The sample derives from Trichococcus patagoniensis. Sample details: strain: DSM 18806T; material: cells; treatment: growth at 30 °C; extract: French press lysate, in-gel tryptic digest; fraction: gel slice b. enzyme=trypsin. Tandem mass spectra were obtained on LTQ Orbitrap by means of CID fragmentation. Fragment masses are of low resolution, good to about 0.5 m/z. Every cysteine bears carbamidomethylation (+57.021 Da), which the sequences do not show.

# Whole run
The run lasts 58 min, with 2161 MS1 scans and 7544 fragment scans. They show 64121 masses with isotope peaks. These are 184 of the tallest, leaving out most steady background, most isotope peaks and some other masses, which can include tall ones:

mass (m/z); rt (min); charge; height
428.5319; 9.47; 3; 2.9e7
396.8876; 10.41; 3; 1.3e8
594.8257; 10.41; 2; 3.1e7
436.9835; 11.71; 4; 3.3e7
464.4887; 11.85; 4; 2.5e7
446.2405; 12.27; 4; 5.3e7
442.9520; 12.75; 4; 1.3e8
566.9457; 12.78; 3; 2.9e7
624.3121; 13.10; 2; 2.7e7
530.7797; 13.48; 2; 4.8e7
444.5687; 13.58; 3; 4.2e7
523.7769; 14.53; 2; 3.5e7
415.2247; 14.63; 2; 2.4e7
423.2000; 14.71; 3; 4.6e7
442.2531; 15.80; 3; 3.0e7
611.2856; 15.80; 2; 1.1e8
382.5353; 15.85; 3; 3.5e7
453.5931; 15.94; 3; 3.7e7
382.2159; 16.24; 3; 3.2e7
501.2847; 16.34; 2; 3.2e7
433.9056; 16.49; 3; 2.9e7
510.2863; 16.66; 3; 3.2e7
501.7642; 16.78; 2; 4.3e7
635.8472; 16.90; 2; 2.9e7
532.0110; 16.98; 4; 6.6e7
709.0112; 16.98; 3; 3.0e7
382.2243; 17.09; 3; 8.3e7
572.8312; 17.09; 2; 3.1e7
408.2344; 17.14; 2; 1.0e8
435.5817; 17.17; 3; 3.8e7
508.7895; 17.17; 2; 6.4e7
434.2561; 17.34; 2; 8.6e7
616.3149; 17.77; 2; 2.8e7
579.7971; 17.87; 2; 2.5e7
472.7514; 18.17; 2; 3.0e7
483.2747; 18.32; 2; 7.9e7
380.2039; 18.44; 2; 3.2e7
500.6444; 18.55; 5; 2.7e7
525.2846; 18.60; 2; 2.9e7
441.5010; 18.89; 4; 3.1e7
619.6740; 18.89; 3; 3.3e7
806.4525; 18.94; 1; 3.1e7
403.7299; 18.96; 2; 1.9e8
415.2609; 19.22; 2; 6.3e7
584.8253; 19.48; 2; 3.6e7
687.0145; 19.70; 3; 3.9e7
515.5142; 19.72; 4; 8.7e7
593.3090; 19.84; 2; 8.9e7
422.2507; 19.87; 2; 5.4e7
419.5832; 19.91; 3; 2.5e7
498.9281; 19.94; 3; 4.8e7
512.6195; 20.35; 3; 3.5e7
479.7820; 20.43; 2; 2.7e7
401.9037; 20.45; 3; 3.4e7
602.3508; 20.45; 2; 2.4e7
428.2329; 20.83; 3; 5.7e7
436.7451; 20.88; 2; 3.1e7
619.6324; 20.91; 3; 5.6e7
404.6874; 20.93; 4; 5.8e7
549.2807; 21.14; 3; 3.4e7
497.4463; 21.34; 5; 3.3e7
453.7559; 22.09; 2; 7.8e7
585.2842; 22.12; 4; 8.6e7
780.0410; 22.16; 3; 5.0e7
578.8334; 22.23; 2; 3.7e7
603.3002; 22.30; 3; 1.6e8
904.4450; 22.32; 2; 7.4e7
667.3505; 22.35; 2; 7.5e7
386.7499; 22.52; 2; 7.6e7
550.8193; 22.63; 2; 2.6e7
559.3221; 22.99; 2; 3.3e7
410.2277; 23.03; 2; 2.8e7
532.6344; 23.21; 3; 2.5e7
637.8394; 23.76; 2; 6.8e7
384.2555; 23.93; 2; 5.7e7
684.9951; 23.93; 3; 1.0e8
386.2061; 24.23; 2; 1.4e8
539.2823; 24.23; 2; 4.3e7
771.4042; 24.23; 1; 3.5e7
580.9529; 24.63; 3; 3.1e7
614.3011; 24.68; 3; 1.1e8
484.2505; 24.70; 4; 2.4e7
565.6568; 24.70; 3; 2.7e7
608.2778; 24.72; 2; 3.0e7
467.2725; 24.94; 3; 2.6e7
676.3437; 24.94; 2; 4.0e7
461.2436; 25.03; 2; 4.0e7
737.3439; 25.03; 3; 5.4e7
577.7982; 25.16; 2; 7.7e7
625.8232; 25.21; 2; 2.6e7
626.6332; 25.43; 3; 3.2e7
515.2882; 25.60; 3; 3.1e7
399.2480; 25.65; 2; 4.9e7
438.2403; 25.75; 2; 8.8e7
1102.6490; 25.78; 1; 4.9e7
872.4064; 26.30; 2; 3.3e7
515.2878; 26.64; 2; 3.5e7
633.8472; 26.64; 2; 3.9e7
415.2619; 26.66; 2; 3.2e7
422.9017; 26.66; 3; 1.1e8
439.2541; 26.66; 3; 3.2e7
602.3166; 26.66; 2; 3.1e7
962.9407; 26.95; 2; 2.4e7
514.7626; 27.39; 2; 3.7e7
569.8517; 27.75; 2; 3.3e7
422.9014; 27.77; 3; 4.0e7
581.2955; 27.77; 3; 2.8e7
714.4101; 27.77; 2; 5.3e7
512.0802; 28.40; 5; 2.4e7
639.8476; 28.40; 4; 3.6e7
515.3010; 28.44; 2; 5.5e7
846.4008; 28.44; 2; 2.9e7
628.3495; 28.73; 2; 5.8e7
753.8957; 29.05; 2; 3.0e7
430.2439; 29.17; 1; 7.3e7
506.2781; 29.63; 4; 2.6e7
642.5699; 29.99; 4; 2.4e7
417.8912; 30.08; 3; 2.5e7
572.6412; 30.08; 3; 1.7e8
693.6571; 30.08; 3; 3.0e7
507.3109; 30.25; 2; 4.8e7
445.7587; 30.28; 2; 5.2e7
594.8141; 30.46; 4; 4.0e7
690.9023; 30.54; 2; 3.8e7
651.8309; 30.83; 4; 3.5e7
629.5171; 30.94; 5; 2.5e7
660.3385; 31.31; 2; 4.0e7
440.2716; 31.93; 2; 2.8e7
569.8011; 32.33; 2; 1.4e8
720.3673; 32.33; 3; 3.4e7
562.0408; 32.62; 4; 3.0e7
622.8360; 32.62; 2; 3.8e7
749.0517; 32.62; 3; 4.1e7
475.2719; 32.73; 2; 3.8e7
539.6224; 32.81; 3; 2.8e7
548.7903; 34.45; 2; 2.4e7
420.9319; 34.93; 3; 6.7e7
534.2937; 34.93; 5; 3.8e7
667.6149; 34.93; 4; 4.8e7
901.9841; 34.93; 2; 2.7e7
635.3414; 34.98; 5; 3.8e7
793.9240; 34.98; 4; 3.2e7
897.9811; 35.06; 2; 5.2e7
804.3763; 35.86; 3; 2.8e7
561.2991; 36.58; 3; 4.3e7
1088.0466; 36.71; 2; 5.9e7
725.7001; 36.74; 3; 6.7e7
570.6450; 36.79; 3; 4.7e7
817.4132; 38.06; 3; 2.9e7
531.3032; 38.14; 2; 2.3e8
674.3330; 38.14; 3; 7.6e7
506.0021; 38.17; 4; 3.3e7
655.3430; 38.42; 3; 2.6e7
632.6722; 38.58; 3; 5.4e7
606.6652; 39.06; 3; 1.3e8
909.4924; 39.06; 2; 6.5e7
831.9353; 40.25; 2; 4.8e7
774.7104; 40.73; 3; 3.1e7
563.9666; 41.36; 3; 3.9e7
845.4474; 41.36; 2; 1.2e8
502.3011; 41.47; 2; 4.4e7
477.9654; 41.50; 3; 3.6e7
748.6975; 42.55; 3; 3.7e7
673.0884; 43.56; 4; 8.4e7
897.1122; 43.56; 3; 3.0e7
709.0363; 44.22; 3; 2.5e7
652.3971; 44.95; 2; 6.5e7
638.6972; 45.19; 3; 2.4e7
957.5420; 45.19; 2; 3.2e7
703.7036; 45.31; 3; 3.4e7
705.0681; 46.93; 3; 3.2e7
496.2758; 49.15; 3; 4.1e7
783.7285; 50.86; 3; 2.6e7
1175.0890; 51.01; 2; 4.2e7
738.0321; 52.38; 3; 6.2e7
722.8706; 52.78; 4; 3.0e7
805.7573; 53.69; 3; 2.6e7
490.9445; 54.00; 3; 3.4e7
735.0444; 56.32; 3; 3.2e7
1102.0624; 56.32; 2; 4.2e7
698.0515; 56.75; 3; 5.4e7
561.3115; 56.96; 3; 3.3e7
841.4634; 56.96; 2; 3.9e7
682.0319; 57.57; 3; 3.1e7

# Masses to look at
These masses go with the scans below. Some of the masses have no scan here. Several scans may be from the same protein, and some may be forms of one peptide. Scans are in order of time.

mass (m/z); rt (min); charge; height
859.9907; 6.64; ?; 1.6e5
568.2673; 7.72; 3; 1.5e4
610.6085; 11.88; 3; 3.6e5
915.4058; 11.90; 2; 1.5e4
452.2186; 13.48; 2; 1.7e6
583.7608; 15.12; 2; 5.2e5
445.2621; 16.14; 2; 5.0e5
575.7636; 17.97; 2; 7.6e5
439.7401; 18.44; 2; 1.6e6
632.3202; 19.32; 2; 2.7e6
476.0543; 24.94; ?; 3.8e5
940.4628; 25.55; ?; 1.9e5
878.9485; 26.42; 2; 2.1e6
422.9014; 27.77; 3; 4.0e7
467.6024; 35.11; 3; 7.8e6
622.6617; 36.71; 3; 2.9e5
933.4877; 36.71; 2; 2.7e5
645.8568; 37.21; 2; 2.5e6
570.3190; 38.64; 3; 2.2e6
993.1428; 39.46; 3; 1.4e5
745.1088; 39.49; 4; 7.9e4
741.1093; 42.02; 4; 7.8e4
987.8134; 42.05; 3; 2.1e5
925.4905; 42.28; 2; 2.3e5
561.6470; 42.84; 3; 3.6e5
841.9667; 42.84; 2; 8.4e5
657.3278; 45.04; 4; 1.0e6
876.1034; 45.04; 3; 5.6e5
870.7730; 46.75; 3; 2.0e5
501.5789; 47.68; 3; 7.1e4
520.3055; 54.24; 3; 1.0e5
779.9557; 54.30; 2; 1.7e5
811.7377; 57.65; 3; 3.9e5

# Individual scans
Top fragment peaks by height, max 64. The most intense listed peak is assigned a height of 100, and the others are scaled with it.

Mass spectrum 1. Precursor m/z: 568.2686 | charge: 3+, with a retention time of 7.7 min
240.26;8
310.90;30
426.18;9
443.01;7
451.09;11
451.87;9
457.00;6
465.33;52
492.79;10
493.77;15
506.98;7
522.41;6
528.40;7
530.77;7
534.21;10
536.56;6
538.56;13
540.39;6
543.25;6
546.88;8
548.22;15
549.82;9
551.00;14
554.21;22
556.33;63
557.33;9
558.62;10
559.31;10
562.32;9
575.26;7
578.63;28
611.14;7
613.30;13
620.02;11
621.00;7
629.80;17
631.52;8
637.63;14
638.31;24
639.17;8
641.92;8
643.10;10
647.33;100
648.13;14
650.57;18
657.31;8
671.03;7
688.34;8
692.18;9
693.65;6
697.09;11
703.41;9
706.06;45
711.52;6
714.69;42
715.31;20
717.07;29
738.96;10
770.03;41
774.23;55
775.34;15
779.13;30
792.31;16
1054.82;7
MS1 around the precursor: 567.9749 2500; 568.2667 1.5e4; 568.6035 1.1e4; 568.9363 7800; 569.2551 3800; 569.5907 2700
Top hit: none found

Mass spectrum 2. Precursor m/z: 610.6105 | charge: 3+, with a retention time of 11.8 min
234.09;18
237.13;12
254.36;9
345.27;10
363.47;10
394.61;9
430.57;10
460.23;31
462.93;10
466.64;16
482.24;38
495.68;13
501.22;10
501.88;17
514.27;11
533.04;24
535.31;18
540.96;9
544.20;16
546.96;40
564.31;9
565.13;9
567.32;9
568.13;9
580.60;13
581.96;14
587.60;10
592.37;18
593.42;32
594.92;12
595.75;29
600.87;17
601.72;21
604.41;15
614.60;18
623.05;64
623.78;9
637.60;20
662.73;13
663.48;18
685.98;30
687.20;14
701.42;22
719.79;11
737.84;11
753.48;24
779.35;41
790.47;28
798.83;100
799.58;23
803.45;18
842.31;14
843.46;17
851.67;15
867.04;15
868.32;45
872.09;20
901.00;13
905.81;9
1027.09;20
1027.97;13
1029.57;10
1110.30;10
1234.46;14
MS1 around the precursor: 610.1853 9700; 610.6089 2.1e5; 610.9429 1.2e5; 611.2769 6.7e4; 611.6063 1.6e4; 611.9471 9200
Top hit: SGKRPGGYCEDYPESK
Confidence in the match: 99%
Source protein: PepF/M3 family oligoendopeptidase (C8U37_109111, A0A2T5IKJ4)
Assignments: {"798.83": "b14++", "623.05": "y5+", "779.35": "y13++", "546.96": "b10++", "482.24": "b9++", "460.23": "y4+", "685.98": "b12++", "701.42": "y12++", "872.09": "y15++", "234.09": "y2+", "803.45": "b8+", "843.46": "y14++", "604.41": "b11++", "842.31": "b15++", "514.27": "y8++"}

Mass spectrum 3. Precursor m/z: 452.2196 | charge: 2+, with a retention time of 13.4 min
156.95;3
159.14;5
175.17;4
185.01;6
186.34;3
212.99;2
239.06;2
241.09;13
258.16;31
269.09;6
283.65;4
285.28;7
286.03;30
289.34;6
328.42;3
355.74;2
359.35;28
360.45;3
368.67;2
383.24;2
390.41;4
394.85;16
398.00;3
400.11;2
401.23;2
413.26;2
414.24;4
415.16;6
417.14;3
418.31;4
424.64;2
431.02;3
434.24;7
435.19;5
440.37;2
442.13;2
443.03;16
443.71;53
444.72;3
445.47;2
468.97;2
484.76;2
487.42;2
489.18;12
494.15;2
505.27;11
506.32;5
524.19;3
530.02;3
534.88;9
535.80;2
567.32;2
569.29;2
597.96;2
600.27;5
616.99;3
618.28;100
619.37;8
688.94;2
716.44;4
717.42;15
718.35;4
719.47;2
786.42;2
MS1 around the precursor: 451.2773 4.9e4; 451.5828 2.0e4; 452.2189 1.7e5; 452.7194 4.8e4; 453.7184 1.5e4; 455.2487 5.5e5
Top hit: WVEAENR
Confidence in the match: 99%
Source protein: PepF/M3 family oligoendopeptidase (C8U37_109111, A0A2T5IKJ4)
Assignments: {"618.28": "y5+", "258.16": "a2+", "286.03": "b2+", "359.35": "y6++", "443.03": "parent-H2O++", "717.42": "y6+", "489.18": "y4+", "619.37": "y5+ 13C", "415.16": "b3+", "289.34": "y2+", "600.27": "y5-H2O+", "718.35": "y6+ 13C", "418.31": "y3+", "175.17": "y1+"}

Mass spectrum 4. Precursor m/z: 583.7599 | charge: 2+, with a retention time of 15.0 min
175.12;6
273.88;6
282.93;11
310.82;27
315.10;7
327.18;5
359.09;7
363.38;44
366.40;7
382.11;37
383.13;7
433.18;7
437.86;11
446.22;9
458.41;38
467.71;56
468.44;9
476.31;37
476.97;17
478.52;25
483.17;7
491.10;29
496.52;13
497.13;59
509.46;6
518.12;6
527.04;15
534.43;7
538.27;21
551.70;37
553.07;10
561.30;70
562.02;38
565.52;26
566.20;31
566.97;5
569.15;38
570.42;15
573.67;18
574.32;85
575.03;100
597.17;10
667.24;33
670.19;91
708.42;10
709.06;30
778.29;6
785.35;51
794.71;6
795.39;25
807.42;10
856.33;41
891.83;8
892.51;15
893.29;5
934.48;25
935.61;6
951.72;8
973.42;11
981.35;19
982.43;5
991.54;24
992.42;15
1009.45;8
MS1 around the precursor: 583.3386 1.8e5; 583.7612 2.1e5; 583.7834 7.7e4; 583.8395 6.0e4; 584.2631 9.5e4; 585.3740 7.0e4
Top hit: M(ox)YADPDPSVR
Confidence in the match: 99%
Source protein: PepF/M3 family oligoendopeptidase (C8U37_109111, A0A2T5IKJ4)
Assignments: {"575.03": "parent-H2O++", "670.19": "y6+", "497.13": "b4+", "785.35": "y7+", "856.33": "y8+", "458.41": "y4+", "382.11": "b3+", "709.06": "b6+", "310.82": "b2+", "282.93": "a2+", "383.13": "b3+ 13C", "778.29": "a7+", "175.12": "y1+"}

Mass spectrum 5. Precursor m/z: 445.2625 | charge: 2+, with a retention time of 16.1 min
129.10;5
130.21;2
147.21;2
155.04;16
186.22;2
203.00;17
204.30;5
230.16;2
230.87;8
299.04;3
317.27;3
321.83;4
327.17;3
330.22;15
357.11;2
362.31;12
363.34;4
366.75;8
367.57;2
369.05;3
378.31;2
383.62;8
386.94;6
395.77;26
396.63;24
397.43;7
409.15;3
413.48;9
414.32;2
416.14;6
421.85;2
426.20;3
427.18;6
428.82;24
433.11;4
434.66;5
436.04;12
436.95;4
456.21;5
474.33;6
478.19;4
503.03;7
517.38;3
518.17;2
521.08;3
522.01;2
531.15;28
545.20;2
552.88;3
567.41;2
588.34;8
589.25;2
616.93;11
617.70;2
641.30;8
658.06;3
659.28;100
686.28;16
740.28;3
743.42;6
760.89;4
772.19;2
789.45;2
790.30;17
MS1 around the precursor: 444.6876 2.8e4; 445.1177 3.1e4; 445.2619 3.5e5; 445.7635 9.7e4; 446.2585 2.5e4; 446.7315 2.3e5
Top hit: VMKDVLGK
Confidence in the match: 99%
Source protein: Aspartate--tRNA ligase (aspS, A0A2T5IKC0)
Assignments: {"659.28": "y6+", "531.15": "y5+", "395.77": "y7++", "790.30": "y7+", "203.00": "a2+", "686.28": "b6+", "330.22": "y6++", "436.04": "parent-H2O++", "641.30": "y6-H2O+", "416.14": "y4+", "743.42": "b7+", "299.04": "y3-H2O+", "545.20": "a5+"}

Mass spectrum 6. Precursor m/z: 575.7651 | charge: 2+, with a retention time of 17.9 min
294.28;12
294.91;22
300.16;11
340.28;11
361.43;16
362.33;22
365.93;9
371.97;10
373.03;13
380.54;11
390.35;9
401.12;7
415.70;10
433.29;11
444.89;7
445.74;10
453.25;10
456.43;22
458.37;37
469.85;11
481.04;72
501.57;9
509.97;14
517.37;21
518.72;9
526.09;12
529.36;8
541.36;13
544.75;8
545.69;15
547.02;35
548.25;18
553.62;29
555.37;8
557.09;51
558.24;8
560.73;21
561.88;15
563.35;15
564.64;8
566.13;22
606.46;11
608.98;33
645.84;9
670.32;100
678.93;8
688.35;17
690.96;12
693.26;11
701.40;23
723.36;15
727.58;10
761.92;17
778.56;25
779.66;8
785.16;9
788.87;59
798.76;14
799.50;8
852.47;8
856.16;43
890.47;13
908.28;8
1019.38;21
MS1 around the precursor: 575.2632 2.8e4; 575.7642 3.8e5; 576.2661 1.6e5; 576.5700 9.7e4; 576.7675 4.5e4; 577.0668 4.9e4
Relative to scan 4, the neutral mass is about 15.99 Da lighter. Recurring here: scan 4's y4+, y6+, y7+ and y8+. Shifted by that mass: that scan's b2+ to 294.91, b3+ to 365.93, b4+ to 481.04, b6+ to 693.26.
Top hit: MYADPDPSVR
Confidence in the match: 99%
Source protein: PepF/M3 family oligoendopeptidase (C8U37_109111, A0A2T5IKJ4)
Assignments: {"670.32": "y6+", "481.04": "b4+", "856.16": "y8+", "458.37": "y4+", "294.91": "b2+", "1019.38": "y9+", "693.26": "b6+", "785.16": "y7+", "365.93": "b3+"}

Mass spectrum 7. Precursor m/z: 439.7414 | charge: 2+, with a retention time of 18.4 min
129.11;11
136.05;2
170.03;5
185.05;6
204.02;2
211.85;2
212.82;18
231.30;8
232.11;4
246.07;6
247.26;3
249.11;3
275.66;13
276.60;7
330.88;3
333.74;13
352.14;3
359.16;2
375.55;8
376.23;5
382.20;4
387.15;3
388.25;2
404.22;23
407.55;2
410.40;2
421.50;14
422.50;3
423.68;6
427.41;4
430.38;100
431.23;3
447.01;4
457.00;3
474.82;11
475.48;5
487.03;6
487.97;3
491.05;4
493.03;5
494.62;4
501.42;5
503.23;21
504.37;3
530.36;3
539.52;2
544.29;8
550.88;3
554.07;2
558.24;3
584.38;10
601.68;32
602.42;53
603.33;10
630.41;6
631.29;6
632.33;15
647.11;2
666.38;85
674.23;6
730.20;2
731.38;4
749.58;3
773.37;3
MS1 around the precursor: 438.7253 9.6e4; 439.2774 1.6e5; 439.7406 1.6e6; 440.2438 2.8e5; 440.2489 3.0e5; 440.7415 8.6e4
Top hit: LVYVGDGR
Confidence in the match: 95%
Source protein: Ornithine carbamoyltransferase (C8U37_11383, A0A2T5IIQ2)
Assignments: {"430.38": "parent-H2O++", "666.38": "y6+", "404.22": "y4+", "503.23": "y5+", "333.74": "y6++", "185.05": "a2+", "376.23": "b3+", "387.15": "y4-NH3+", "136.05": "immonium Y"}

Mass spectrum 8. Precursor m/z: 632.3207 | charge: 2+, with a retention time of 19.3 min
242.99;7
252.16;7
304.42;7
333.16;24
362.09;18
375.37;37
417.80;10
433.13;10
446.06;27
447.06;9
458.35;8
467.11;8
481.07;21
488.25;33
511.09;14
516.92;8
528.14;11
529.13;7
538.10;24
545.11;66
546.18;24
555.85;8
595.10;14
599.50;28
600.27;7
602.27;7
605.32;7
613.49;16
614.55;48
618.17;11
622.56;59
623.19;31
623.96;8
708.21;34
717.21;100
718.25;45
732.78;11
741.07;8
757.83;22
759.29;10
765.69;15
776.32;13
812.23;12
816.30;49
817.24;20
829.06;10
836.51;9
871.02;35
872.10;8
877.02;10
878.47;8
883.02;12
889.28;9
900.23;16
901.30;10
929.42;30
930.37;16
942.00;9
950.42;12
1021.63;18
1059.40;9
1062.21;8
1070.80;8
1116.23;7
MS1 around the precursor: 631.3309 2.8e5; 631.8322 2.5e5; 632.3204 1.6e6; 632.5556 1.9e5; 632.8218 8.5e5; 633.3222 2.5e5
Top hit: ELANQGYIAER
Confidence in the match: 99%
Source protein: Lipid II isoglutaminyl synthase (glutamine-hydrolyzing) subunit MurT (murT, A0A2T5IN84)
Assignments: {"375.37": "y3+", "708.21": "y6+", "488.25": "y4+", "623.19": "parent-H2O++", "1021.63": "y9+", "613.49": "b6+", "776.32": "b7+", "950.42": "y8+", "836.51": "y7+", "304.42": "y2+"}

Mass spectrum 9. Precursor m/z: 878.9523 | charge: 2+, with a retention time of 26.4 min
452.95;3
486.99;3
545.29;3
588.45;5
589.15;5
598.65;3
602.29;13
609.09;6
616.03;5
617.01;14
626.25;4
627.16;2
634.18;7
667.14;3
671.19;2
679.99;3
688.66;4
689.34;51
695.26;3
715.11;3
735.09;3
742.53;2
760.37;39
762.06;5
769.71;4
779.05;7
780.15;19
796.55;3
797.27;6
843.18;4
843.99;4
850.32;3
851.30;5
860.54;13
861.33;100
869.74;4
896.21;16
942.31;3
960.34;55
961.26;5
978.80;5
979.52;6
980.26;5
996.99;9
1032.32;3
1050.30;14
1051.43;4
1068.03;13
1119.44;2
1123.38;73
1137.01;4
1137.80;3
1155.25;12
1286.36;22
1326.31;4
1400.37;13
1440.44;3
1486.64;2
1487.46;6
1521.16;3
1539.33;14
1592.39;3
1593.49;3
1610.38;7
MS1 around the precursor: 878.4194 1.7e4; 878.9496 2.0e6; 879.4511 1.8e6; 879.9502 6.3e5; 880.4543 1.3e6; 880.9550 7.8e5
Top hit: LGVSNYYVTASGNNVAK
Confidence in the match: 99%
Source protein: D-aspartate ligase (C8U37_101106, A0A2T5IR18)
Assignments: {"861.33": "y9+", "1123.38": "y11+", "960.34": "y10+", "689.34": "y7+", "760.37": "y8+", "1286.36": "y12+", "780.15": "b7-NH3+", "896.21": "b8+", "1539.33": "b15+", "617.01": "b6-NH3+", "1050.30": "b10-H2O+", "1400.37": "y13+", "602.29": "y6+", "1155.25": "b11+", "634.18": "b6+", "779.05": "b7-H2O+", "1487.46": "y14+", "797.27": "b7+", "616.03": "b6-H2O+", "961.26": "y10+ 13C", "980.26": "b9-NH3+", "1326.31": "b13+", "843.18": "y9-H2O+", "869.74": "parent-H2O++", "942.31": "y10-H2O+", "1440.44": "b14+", "452.95": "b5-H2O+", "545.29": "y5+", "671.19": "y7-H2O+"}

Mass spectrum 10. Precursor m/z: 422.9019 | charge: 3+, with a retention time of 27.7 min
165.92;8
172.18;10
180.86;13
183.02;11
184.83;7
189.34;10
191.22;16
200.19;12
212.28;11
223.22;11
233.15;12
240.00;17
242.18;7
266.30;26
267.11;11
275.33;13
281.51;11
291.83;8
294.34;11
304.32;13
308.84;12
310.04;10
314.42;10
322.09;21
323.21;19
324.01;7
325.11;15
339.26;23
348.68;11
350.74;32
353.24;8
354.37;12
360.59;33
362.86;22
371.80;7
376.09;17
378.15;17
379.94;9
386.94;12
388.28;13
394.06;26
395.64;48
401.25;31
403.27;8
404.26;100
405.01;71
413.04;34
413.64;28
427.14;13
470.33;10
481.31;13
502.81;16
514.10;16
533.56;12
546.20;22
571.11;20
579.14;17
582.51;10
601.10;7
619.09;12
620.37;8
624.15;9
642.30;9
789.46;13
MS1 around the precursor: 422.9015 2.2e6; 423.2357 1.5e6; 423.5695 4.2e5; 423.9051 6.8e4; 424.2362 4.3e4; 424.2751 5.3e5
Top hit: no confident match

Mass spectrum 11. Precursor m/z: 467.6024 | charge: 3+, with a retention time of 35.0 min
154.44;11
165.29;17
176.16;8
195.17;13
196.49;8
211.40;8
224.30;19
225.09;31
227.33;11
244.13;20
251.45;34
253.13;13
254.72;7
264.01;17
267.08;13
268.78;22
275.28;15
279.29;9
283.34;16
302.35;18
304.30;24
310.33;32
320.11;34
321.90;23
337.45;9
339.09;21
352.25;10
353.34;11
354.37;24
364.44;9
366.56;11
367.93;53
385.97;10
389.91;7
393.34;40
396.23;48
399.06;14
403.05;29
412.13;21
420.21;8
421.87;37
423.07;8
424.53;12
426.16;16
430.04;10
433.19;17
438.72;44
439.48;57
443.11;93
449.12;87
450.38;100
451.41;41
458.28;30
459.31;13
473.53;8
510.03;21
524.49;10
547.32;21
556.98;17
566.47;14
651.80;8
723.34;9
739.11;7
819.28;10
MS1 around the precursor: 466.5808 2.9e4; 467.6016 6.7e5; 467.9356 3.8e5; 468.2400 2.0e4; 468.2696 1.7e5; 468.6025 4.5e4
Top hit: unknown

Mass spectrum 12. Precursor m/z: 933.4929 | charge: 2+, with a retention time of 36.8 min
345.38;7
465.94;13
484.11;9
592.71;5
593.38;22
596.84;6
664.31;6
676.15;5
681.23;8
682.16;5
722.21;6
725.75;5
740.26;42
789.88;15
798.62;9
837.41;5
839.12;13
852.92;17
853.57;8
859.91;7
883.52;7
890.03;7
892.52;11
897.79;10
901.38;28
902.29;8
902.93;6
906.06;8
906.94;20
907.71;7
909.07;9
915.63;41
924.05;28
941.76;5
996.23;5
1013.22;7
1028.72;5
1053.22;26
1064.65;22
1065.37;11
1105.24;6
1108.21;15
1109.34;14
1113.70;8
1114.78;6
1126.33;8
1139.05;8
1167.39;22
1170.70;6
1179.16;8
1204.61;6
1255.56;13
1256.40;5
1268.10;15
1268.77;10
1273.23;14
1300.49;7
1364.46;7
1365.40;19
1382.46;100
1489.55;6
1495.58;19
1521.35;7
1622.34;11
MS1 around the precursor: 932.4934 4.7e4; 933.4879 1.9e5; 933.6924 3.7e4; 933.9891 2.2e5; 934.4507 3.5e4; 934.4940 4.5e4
Top hit: LGVTINTNEALFTM(ox)TPK
Confidence in the match: 99%
Source protein: D-aspartate ligase (C8U37_101106, A0A2T5IR18)
Assignments: {"1382.46": "y12+", "740.26": "y6+", "1053.22": "y9+", "1167.39": "y10+", "593.38": "y5+", "1495.58": "y13+", "1365.40": "y12-NH3+", "789.88": "y14-H2O++", "465.94": "b5-H2O+", "1255.56": "b12-H2O+", "798.62": "y14++", "484.11": "b5+", "1126.33": "b11+", "681.23": "b7-H2O+", "1364.46": "y12-H2O+", "1013.22": "b10+", "722.21": "y6-H2O+", "996.23": "b10-NH3+"}

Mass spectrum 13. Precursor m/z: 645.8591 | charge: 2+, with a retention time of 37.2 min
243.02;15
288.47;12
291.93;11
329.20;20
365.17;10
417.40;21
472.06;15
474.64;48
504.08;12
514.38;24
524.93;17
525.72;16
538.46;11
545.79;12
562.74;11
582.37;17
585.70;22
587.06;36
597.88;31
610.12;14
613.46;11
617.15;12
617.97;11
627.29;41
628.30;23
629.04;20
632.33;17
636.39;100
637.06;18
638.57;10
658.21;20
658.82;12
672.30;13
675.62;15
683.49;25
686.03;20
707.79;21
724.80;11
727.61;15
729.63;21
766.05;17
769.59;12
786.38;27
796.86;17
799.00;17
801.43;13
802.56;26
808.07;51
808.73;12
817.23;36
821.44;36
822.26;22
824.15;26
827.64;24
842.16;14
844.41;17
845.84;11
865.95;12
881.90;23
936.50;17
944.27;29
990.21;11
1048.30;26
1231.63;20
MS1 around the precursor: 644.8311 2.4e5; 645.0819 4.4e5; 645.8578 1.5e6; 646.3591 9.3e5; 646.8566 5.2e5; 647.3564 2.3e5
Top hit: EIVYQALGELR
Confidence in the match: 99%
Source protein: Aspartate--tRNA ligase (aspS, A0A2T5IKC0)
Assignments: {"636.39": "parent-H2O++", "817.23": "b7+", "587.06": "y5+", "786.38": "y7+", "1048.30": "y9+", "658.21": "y6+", "524.93": "y9++", "243.02": "b2+"}

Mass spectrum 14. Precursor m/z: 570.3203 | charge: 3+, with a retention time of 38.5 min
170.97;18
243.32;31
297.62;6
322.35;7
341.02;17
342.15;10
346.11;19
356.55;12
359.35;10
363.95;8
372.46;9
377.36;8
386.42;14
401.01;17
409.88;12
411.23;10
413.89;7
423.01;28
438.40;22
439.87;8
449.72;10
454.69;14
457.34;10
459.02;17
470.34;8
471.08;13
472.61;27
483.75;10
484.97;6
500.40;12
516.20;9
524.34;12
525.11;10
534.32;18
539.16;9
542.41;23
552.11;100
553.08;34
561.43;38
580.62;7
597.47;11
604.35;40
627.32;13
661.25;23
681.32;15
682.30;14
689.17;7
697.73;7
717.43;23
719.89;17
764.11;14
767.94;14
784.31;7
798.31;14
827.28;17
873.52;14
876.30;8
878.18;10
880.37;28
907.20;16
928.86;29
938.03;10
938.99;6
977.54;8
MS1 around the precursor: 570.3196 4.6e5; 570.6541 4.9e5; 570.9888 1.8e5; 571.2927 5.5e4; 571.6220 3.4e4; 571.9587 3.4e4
Top hit: unidentified

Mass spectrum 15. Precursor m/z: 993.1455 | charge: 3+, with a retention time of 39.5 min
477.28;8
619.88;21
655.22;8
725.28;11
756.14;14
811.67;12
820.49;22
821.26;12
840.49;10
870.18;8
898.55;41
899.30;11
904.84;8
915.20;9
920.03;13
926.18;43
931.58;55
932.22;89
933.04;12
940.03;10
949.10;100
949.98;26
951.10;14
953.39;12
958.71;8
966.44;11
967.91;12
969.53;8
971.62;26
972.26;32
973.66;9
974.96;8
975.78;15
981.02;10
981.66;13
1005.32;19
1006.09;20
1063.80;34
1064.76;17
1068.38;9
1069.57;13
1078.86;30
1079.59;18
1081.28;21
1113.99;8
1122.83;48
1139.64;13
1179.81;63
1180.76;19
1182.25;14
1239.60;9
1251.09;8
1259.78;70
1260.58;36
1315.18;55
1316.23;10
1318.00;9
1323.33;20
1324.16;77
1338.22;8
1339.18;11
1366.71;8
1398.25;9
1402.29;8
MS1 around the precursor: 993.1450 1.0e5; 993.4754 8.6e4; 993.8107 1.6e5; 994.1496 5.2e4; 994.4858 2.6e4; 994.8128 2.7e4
Top hit: ALM(ox)QCNSFITGVQSADVADLDASALHAR
Confidence in the match: 99%
Source protein: PepF/M3 family oligoendopeptidase (C8U37_109111, A0A2T5IKJ4)
Assignments: {"949.10": "y19++", "932.22": "y26+++", "1259.78": "y24++", "1179.81": "y23++", "1122.83": "y22++", "898.55": "y18++", "1078.86": "y21++", "820.49": "y16++", "920.03": "b17++", "1139.64": "y11+", "1069.57": "b20++", "953.39": "y9+", "725.28": "y7+", "840.49": "y8+", "1068.38": "y10+", "1239.60": "b11+", "1402.29": "b27++", "477.28": "y9++", "1366.71": "b26++", "870.18": "y17++"}

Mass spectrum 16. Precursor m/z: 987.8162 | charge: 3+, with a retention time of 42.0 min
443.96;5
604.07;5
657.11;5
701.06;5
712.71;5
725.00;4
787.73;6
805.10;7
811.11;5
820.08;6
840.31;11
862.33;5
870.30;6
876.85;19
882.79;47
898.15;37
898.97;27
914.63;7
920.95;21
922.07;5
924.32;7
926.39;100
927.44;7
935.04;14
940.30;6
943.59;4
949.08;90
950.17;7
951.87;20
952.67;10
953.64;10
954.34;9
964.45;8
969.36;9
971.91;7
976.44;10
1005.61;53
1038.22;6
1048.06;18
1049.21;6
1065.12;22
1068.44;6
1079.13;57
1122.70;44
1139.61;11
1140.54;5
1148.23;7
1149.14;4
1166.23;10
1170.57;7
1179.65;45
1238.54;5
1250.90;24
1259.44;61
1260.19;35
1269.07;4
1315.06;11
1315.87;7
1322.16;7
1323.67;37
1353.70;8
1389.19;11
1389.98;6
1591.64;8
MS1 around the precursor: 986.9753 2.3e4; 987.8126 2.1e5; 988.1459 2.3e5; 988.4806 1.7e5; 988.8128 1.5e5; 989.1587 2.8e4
Compared with scan 15, the neutral mass is about 15.99 Da lighter. Shared peaks include scan 15's y10+, y11+, y18++, y19++, y21++, y22++, y23++ and y24++. Shifted by that mass, divided by the ion's charge: scan 15's y26+++ to 926.39.
Top hit: ALMQCNSFITGVQSADVADLDASALHAR
Confidence in the match: 99%
Source protein: PepF/M3 family oligoendopeptidase (C8U37_109111, A0A2T5IKJ4)
Assignments: {"926.39": "y26+++", "949.08": "y19++", "1259.44": "y24++", "1079.13": "y21++", "1005.61": "y20++", "882.79": "y25+++", "1179.65": "y23++", "1122.70": "y22++", "1323.67": "y25++", "898.15": "y18++", "1250.90": "y24-H2O++ or y24-NH3++", "876.85": "y25-H2O+++", "840.31": "y8+", "1139.61": "y11+", "1389.19": "y26++", "1315.06": "y25-NH3++ or y25-H2O++", "1591.64": "b15-NH3+", "1353.70": "y13+", "1170.57": "y23-H2O++", "1068.44": "y10+", "862.33": "b16++", "1238.54": "y12+", "1140.54": "y11+ 13C", "604.07": "b5+", "712.71": "y14++"}

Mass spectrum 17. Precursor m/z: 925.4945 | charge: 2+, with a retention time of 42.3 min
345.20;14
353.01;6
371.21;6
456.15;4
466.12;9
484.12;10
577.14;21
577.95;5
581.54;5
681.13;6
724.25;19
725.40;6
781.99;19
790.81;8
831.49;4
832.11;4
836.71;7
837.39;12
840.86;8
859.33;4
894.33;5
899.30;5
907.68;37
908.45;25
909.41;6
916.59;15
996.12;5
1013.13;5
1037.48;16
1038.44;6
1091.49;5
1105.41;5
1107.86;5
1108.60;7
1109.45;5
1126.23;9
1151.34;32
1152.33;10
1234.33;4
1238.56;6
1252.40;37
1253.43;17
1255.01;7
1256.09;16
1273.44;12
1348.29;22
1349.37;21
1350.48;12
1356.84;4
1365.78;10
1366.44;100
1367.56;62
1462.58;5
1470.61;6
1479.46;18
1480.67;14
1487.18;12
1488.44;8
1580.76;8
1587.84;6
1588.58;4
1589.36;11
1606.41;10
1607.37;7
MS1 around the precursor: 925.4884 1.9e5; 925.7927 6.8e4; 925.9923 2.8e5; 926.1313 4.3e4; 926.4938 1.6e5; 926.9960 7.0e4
Compared with scan 12, the neutral mass is about 16.00 Da lighter. The peaks in common include scan 12's b5+ and b11+. Moved by the same mass: scan 12's y5+ to 577.14, y6+ to 724.25, y9+ to 1037.48, y10+ to 1151.34, y12+ to 1366.44.
Top hit: LGVTINTNEALFTMTPK
Confidence in the match: 99%
Source protein: D-aspartate ligase (C8U37_101106, A0A2T5IR18)
Assignments: {"1366.44": "y12+", "1367.56": "y12+ 13C", "1252.40": "y11+", "1151.34": "y10+", "577.14": "y5+", "724.25": "y6+", "781.99": "y14-H2O++", "1479.46": "y13+", "1253.43": "y11+ 13C", "1037.48": "y9+", "916.59": "parent-H2O++", "345.20": "y3+", "1273.44": "b12+", "837.39": "y7+", "1152.33": "y10+ 13C", "1606.41": "b15+", "484.12": "b5+", "466.12": "b5-H2O+", "1126.23": "b11+", "1580.76": "y14+", "790.81": "y14++", "1488.44": "b14-NH3+", "1108.60": "b11-H2O+", "1607.37": "b15+ 13C", "1038.44": "y9+ 13C", "353.01": "b4-H2O+", "371.21": "b4+", "681.13": "b7-H2O+", "725.40": "y6+ 13C", "577.95": "y5+ 13C", "1462.58": "y13-NH3+", "456.15": "a5+", "1588.58": "b15-H2O+", "1234.33": "y11-H2O+"}

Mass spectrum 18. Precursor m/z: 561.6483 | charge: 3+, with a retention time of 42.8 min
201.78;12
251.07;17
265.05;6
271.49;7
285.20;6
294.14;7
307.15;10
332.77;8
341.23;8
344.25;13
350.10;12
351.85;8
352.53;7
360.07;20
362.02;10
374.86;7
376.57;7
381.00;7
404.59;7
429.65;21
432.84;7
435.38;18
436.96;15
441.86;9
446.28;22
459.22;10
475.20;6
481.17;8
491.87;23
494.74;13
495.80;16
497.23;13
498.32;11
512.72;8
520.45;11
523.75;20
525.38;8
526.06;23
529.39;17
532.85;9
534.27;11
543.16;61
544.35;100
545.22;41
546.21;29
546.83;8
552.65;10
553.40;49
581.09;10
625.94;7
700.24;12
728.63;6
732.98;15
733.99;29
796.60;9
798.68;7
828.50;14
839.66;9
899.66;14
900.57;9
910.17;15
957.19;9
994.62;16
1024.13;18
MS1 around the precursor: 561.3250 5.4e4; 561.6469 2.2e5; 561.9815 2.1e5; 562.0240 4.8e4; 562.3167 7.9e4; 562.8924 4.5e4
Top hit: TNLISPMIIGPIGNSR
Confidence in the match: 90%
Source protein: D-aspartate ligase (C8U37_101106, A0A2T5IR18)
Assignments: {"529.39": "b5+ or y10++", "700.24": "y7+", "625.94": "b12++"}

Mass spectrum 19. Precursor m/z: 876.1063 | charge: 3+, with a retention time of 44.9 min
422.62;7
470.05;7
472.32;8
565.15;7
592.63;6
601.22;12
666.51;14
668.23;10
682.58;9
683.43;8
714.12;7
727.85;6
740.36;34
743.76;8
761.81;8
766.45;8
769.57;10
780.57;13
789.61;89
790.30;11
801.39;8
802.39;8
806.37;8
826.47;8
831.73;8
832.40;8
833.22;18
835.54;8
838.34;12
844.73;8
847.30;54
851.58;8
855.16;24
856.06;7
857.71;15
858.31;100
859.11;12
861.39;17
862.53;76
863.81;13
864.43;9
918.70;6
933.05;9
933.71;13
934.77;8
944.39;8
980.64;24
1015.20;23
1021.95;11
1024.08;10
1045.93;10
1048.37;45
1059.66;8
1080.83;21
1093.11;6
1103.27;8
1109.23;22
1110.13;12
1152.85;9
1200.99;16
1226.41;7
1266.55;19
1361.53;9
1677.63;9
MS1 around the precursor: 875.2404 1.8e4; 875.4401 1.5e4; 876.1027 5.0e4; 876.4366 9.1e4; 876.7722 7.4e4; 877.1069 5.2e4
Top hit: AALM(ox)GKDQLAWYDVDAPVSLGSFR
Confidence in the match: 99%
Source protein: PepF/M3 family oligoendopeptidase (C8U37_109111, A0A2T5IKJ4)
Assignments: {"789.61": "b14++", "862.53": "y8+", "847.30": "b15++", "1048.37": "y10+", "740.36": "b13++", "666.51": "y6+", "933.71": "y9+", "601.22": "b11++", "838.34": "b15-H2O++", "806.37": "y14++", "944.39": "b9+", "934.77": "y9+ 13C"}

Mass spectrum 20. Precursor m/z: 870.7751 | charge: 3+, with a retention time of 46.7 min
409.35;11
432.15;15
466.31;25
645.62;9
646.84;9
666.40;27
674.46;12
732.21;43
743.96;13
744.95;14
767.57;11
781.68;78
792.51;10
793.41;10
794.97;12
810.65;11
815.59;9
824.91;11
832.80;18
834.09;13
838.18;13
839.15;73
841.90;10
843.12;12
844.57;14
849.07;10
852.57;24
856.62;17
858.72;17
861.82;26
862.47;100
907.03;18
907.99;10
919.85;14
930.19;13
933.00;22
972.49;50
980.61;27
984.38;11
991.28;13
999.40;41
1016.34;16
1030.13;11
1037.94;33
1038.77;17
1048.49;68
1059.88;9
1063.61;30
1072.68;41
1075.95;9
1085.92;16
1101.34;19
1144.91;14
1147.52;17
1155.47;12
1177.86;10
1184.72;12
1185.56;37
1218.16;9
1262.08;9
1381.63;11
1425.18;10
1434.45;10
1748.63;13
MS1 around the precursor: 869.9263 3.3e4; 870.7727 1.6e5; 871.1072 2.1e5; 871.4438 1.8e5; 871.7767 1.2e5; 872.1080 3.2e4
Relative to scan 19, this peptide measures about 15.99 Da lighter. Shared peaks include that scan's y6+, y8+ and y10+. Moved by the same mass, divided by the ion's charge: scan 19's b13++ to 732.21, b14++ to 781.68, b15++ to 839.15.
Top hit: AALMGKDQLAWYDVDAPVSLGSFR
Confidence in the match: 99%
Source protein: PepF/M3 family oligoendopeptidase (C8U37_109111, A0A2T5IKJ4)
Assignments: {"862.47": "y8+", "781.68": "b14++", "839.15": "b15++", "1048.49": "y10+", "732.21": "b13++", "1072.68": "b20++", "999.40": "b10+", "1185.56": "b11+", "666.40": "y6+", "466.31": "y4+", "1147.52": "y11+", "1016.34": "b19++", "1144.91": "b22++", "841.90": "y15++"}

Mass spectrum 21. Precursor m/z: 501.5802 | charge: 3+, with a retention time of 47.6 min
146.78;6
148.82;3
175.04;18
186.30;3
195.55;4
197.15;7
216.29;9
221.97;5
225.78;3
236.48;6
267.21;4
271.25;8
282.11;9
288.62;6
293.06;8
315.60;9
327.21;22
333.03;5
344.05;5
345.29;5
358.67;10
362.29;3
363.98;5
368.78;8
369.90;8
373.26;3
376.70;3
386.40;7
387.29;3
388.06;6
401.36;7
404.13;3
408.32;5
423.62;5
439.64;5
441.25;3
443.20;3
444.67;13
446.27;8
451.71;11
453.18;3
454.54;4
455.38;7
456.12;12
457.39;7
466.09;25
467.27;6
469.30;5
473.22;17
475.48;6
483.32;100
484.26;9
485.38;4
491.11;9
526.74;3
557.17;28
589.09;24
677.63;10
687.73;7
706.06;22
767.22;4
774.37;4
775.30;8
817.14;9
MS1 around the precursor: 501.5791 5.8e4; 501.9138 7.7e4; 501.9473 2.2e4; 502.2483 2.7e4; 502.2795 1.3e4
Top hit: no reliable match

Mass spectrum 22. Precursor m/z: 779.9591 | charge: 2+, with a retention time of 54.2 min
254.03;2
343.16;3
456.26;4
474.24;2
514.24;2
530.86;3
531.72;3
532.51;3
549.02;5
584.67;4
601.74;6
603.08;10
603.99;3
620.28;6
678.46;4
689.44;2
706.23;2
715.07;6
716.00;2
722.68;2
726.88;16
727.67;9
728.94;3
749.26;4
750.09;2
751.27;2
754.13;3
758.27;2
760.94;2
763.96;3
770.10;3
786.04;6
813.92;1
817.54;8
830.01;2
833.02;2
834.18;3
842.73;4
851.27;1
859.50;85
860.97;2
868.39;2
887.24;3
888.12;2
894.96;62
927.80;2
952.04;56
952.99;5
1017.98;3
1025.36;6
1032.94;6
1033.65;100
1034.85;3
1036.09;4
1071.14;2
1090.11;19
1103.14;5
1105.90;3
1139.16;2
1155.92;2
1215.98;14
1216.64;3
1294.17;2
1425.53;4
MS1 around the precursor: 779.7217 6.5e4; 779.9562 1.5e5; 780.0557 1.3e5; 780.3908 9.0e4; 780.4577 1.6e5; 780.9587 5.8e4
Top hit: AIMAATLGNLFIPKV
Confidence in the match: 90%
Source protein: Ornithine carbamoyltransferase (C8U37_11383, A0A2T5IIQ2)
Assignments: {"603.08": "y5+", "456.26": "y4+", "887.24": "y8+", "1216.64": "b12+", "603.99": "y5+ 13C", "343.16": "y3+"}

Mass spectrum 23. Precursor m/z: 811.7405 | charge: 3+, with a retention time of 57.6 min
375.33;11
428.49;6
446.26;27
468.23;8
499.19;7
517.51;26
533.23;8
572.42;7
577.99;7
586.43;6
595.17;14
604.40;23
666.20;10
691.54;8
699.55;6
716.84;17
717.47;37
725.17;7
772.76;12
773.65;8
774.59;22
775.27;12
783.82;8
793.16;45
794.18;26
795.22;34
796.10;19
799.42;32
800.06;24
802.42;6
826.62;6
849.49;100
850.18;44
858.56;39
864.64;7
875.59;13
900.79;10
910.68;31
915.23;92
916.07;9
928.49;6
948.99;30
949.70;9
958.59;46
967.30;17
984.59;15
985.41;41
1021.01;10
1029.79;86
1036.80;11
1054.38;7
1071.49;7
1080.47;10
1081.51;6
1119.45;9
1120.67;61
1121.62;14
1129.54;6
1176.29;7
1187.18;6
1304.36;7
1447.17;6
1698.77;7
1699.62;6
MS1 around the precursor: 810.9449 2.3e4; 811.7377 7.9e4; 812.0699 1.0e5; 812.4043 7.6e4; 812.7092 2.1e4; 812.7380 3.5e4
Top hit: YAM(ox)NVAETASTFAETIISAATVR
Confidence in the match: 90%
Source protein: PepF/M3 family oligoendopeptidase (C8U37_109111, A0A2T5IKJ4)
Assignments: {"915.23": "b17++", "1029.79": "b20++", "850.18": "b16-H2O++", "985.41": "b19-H2O++", "858.56": "b16++", "717.47": "y7+", "795.22": "b7+", "446.26": "y4+", "517.51": "y5+", "604.40": "y6+", "796.10": "b7+ 13C", "967.30": "b9+", "595.17": "b5+", "875.59": "y17-H2O++", "375.33": "y3+", "1021.01": "b20-H2O++", "666.20": "b6+", "1080.47": "b21++", "468.23": "a4+", "499.19": "y5-H2O+", "1071.49": "b21-H2O++", "1698.77": "b16-H2O+", "1054.38": "b10+", "1699.62": "b16-H2O+ 13C", "699.55": "y7-H2O+", "802.42": "b15++", "586.43": "y6-H2O+"}

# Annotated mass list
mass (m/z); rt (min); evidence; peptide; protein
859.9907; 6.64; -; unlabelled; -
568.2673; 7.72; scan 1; unlabelled; -
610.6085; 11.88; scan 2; SGKRPGGYCEDYPESK; PepF/M3 family oligoendopeptidase (A0A2T5IKJ4)
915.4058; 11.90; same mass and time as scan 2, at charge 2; SGKRPGGYCEDYPESK; PepF/M3 family oligoendopeptidase (A0A2T5IKJ4)
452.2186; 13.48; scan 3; WVEAENR; PepF/M3 family oligoendopeptidase (A0A2T5IKJ4)
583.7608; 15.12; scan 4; M(ox)YADPDPSVR; PepF/M3 family oligoendopeptidase (A0A2T5IKJ4)
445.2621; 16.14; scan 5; VMKDVLGK; aspS
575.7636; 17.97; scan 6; MYADPDPSVR; PepF/M3 family oligoendopeptidase (A0A2T5IKJ4)
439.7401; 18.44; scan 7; LVYVGDGR; Ornithine carbamoyltransferase (A0A2T5IIQ2)
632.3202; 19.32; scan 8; ELANQGYIAER; murT
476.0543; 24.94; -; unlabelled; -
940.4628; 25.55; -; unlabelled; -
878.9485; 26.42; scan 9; LGVSNYYVTASGNNVAK; D-aspartate ligase (A0A2T5IR18)
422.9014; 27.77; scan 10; unlabelled; -
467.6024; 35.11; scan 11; unlabelled; -
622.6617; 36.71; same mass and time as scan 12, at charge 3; LGVTINTNEALFTM(ox)TPK; D-aspartate ligase (A0A2T5IR18)
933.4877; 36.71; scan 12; LGVTINTNEALFTM(ox)TPK; D-aspartate ligase (A0A2T5IR18)
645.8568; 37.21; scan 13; EIVYQALGELR; aspS
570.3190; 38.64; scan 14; unlabelled; -
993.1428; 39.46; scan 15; ALM(ox)QCNSFITGVQSADVADLDASALHAR; PepF/M3 family oligoendopeptidase (A0A2T5IKJ4)
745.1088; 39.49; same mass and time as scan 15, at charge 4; ALM(ox)QCNSFITGVQSADVADLDASALHAR; PepF/M3 family oligoendopeptidase (A0A2T5IKJ4)
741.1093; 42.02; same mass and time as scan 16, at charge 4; ALMQCNSFITGVQSADVADLDASALHAR; PepF/M3 family oligoendopeptidase (A0A2T5IKJ4)
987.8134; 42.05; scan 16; ALMQCNSFITGVQSADVADLDASALHAR; PepF/M3 family oligoendopeptidase (A0A2T5IKJ4)
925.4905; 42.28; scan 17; LGVTINTNEALFTMTPK; D-aspartate ligase (A0A2T5IR18)
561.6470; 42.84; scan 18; TNLISPMIIGPIGNSR; D-aspartate ligase (A0A2T5IR18)
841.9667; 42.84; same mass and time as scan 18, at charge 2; TNLISPMIIGPIGNSR; D-aspartate ligase (A0A2T5IR18)
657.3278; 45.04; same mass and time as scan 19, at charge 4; AALM(ox)GKDQLAWYDVDAPVSLGSFR; PepF/M3 family oligoendopeptidase (A0A2T5IKJ4)
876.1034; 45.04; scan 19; AALM(ox)GKDQLAWYDVDAPVSLGSFR; PepF/M3 family oligoendopeptidase (A0A2T5IKJ4)
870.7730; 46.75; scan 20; AALMGKDQLAWYDVDAPVSLGSFR; PepF/M3 family oligoendopeptidase (A0A2T5IKJ4)
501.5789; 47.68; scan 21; unlabelled; -
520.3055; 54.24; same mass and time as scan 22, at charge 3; AIMAATLGNLFIPKV; Ornithine carbamoyltransferase (A0A2T5IIQ2)
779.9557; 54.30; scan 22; AIMAATLGNLFIPKV; Ornithine carbamoyltransferase (A0A2T5IIQ2)
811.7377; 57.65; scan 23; YAM(ox)NVAETASTFAETIISAATVR; PepF/M3 family oligoendopeptidase (A0A2T5IKJ4)

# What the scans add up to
- Scans 2, 3, 4, 6, 15, 16, 19, 20 and 23: 6 peptides of PepF/M3 family oligoendopeptidase (C8U37_109111, A0A2T5IKJ4). These scans cover residues 68-95, 202-211, 289-312, 348-370 and 411-433 of its 602 residues.
- Scans 5 and 13: 2 peptides of Aspartate--tRNA ligase (aspS, A0A2T5IKC0). These scans cover residues 260-267 and 400-410 of its 588 residues.
- Scans 7 and 22: 2 peptides of Ornithine carbamoyltransferase (C8U37_11383, A0A2T5IIQ2). These scans cover residues 169-176 and 334-348 of its 348 residues.
- Scans 9, 12, 17 and 18: 3 peptides of D-aspartate ligase (C8U37_101106, A0A2T5IR18). These scans cover residues 36-51, 300-316 and 328-344 of its 405 residues.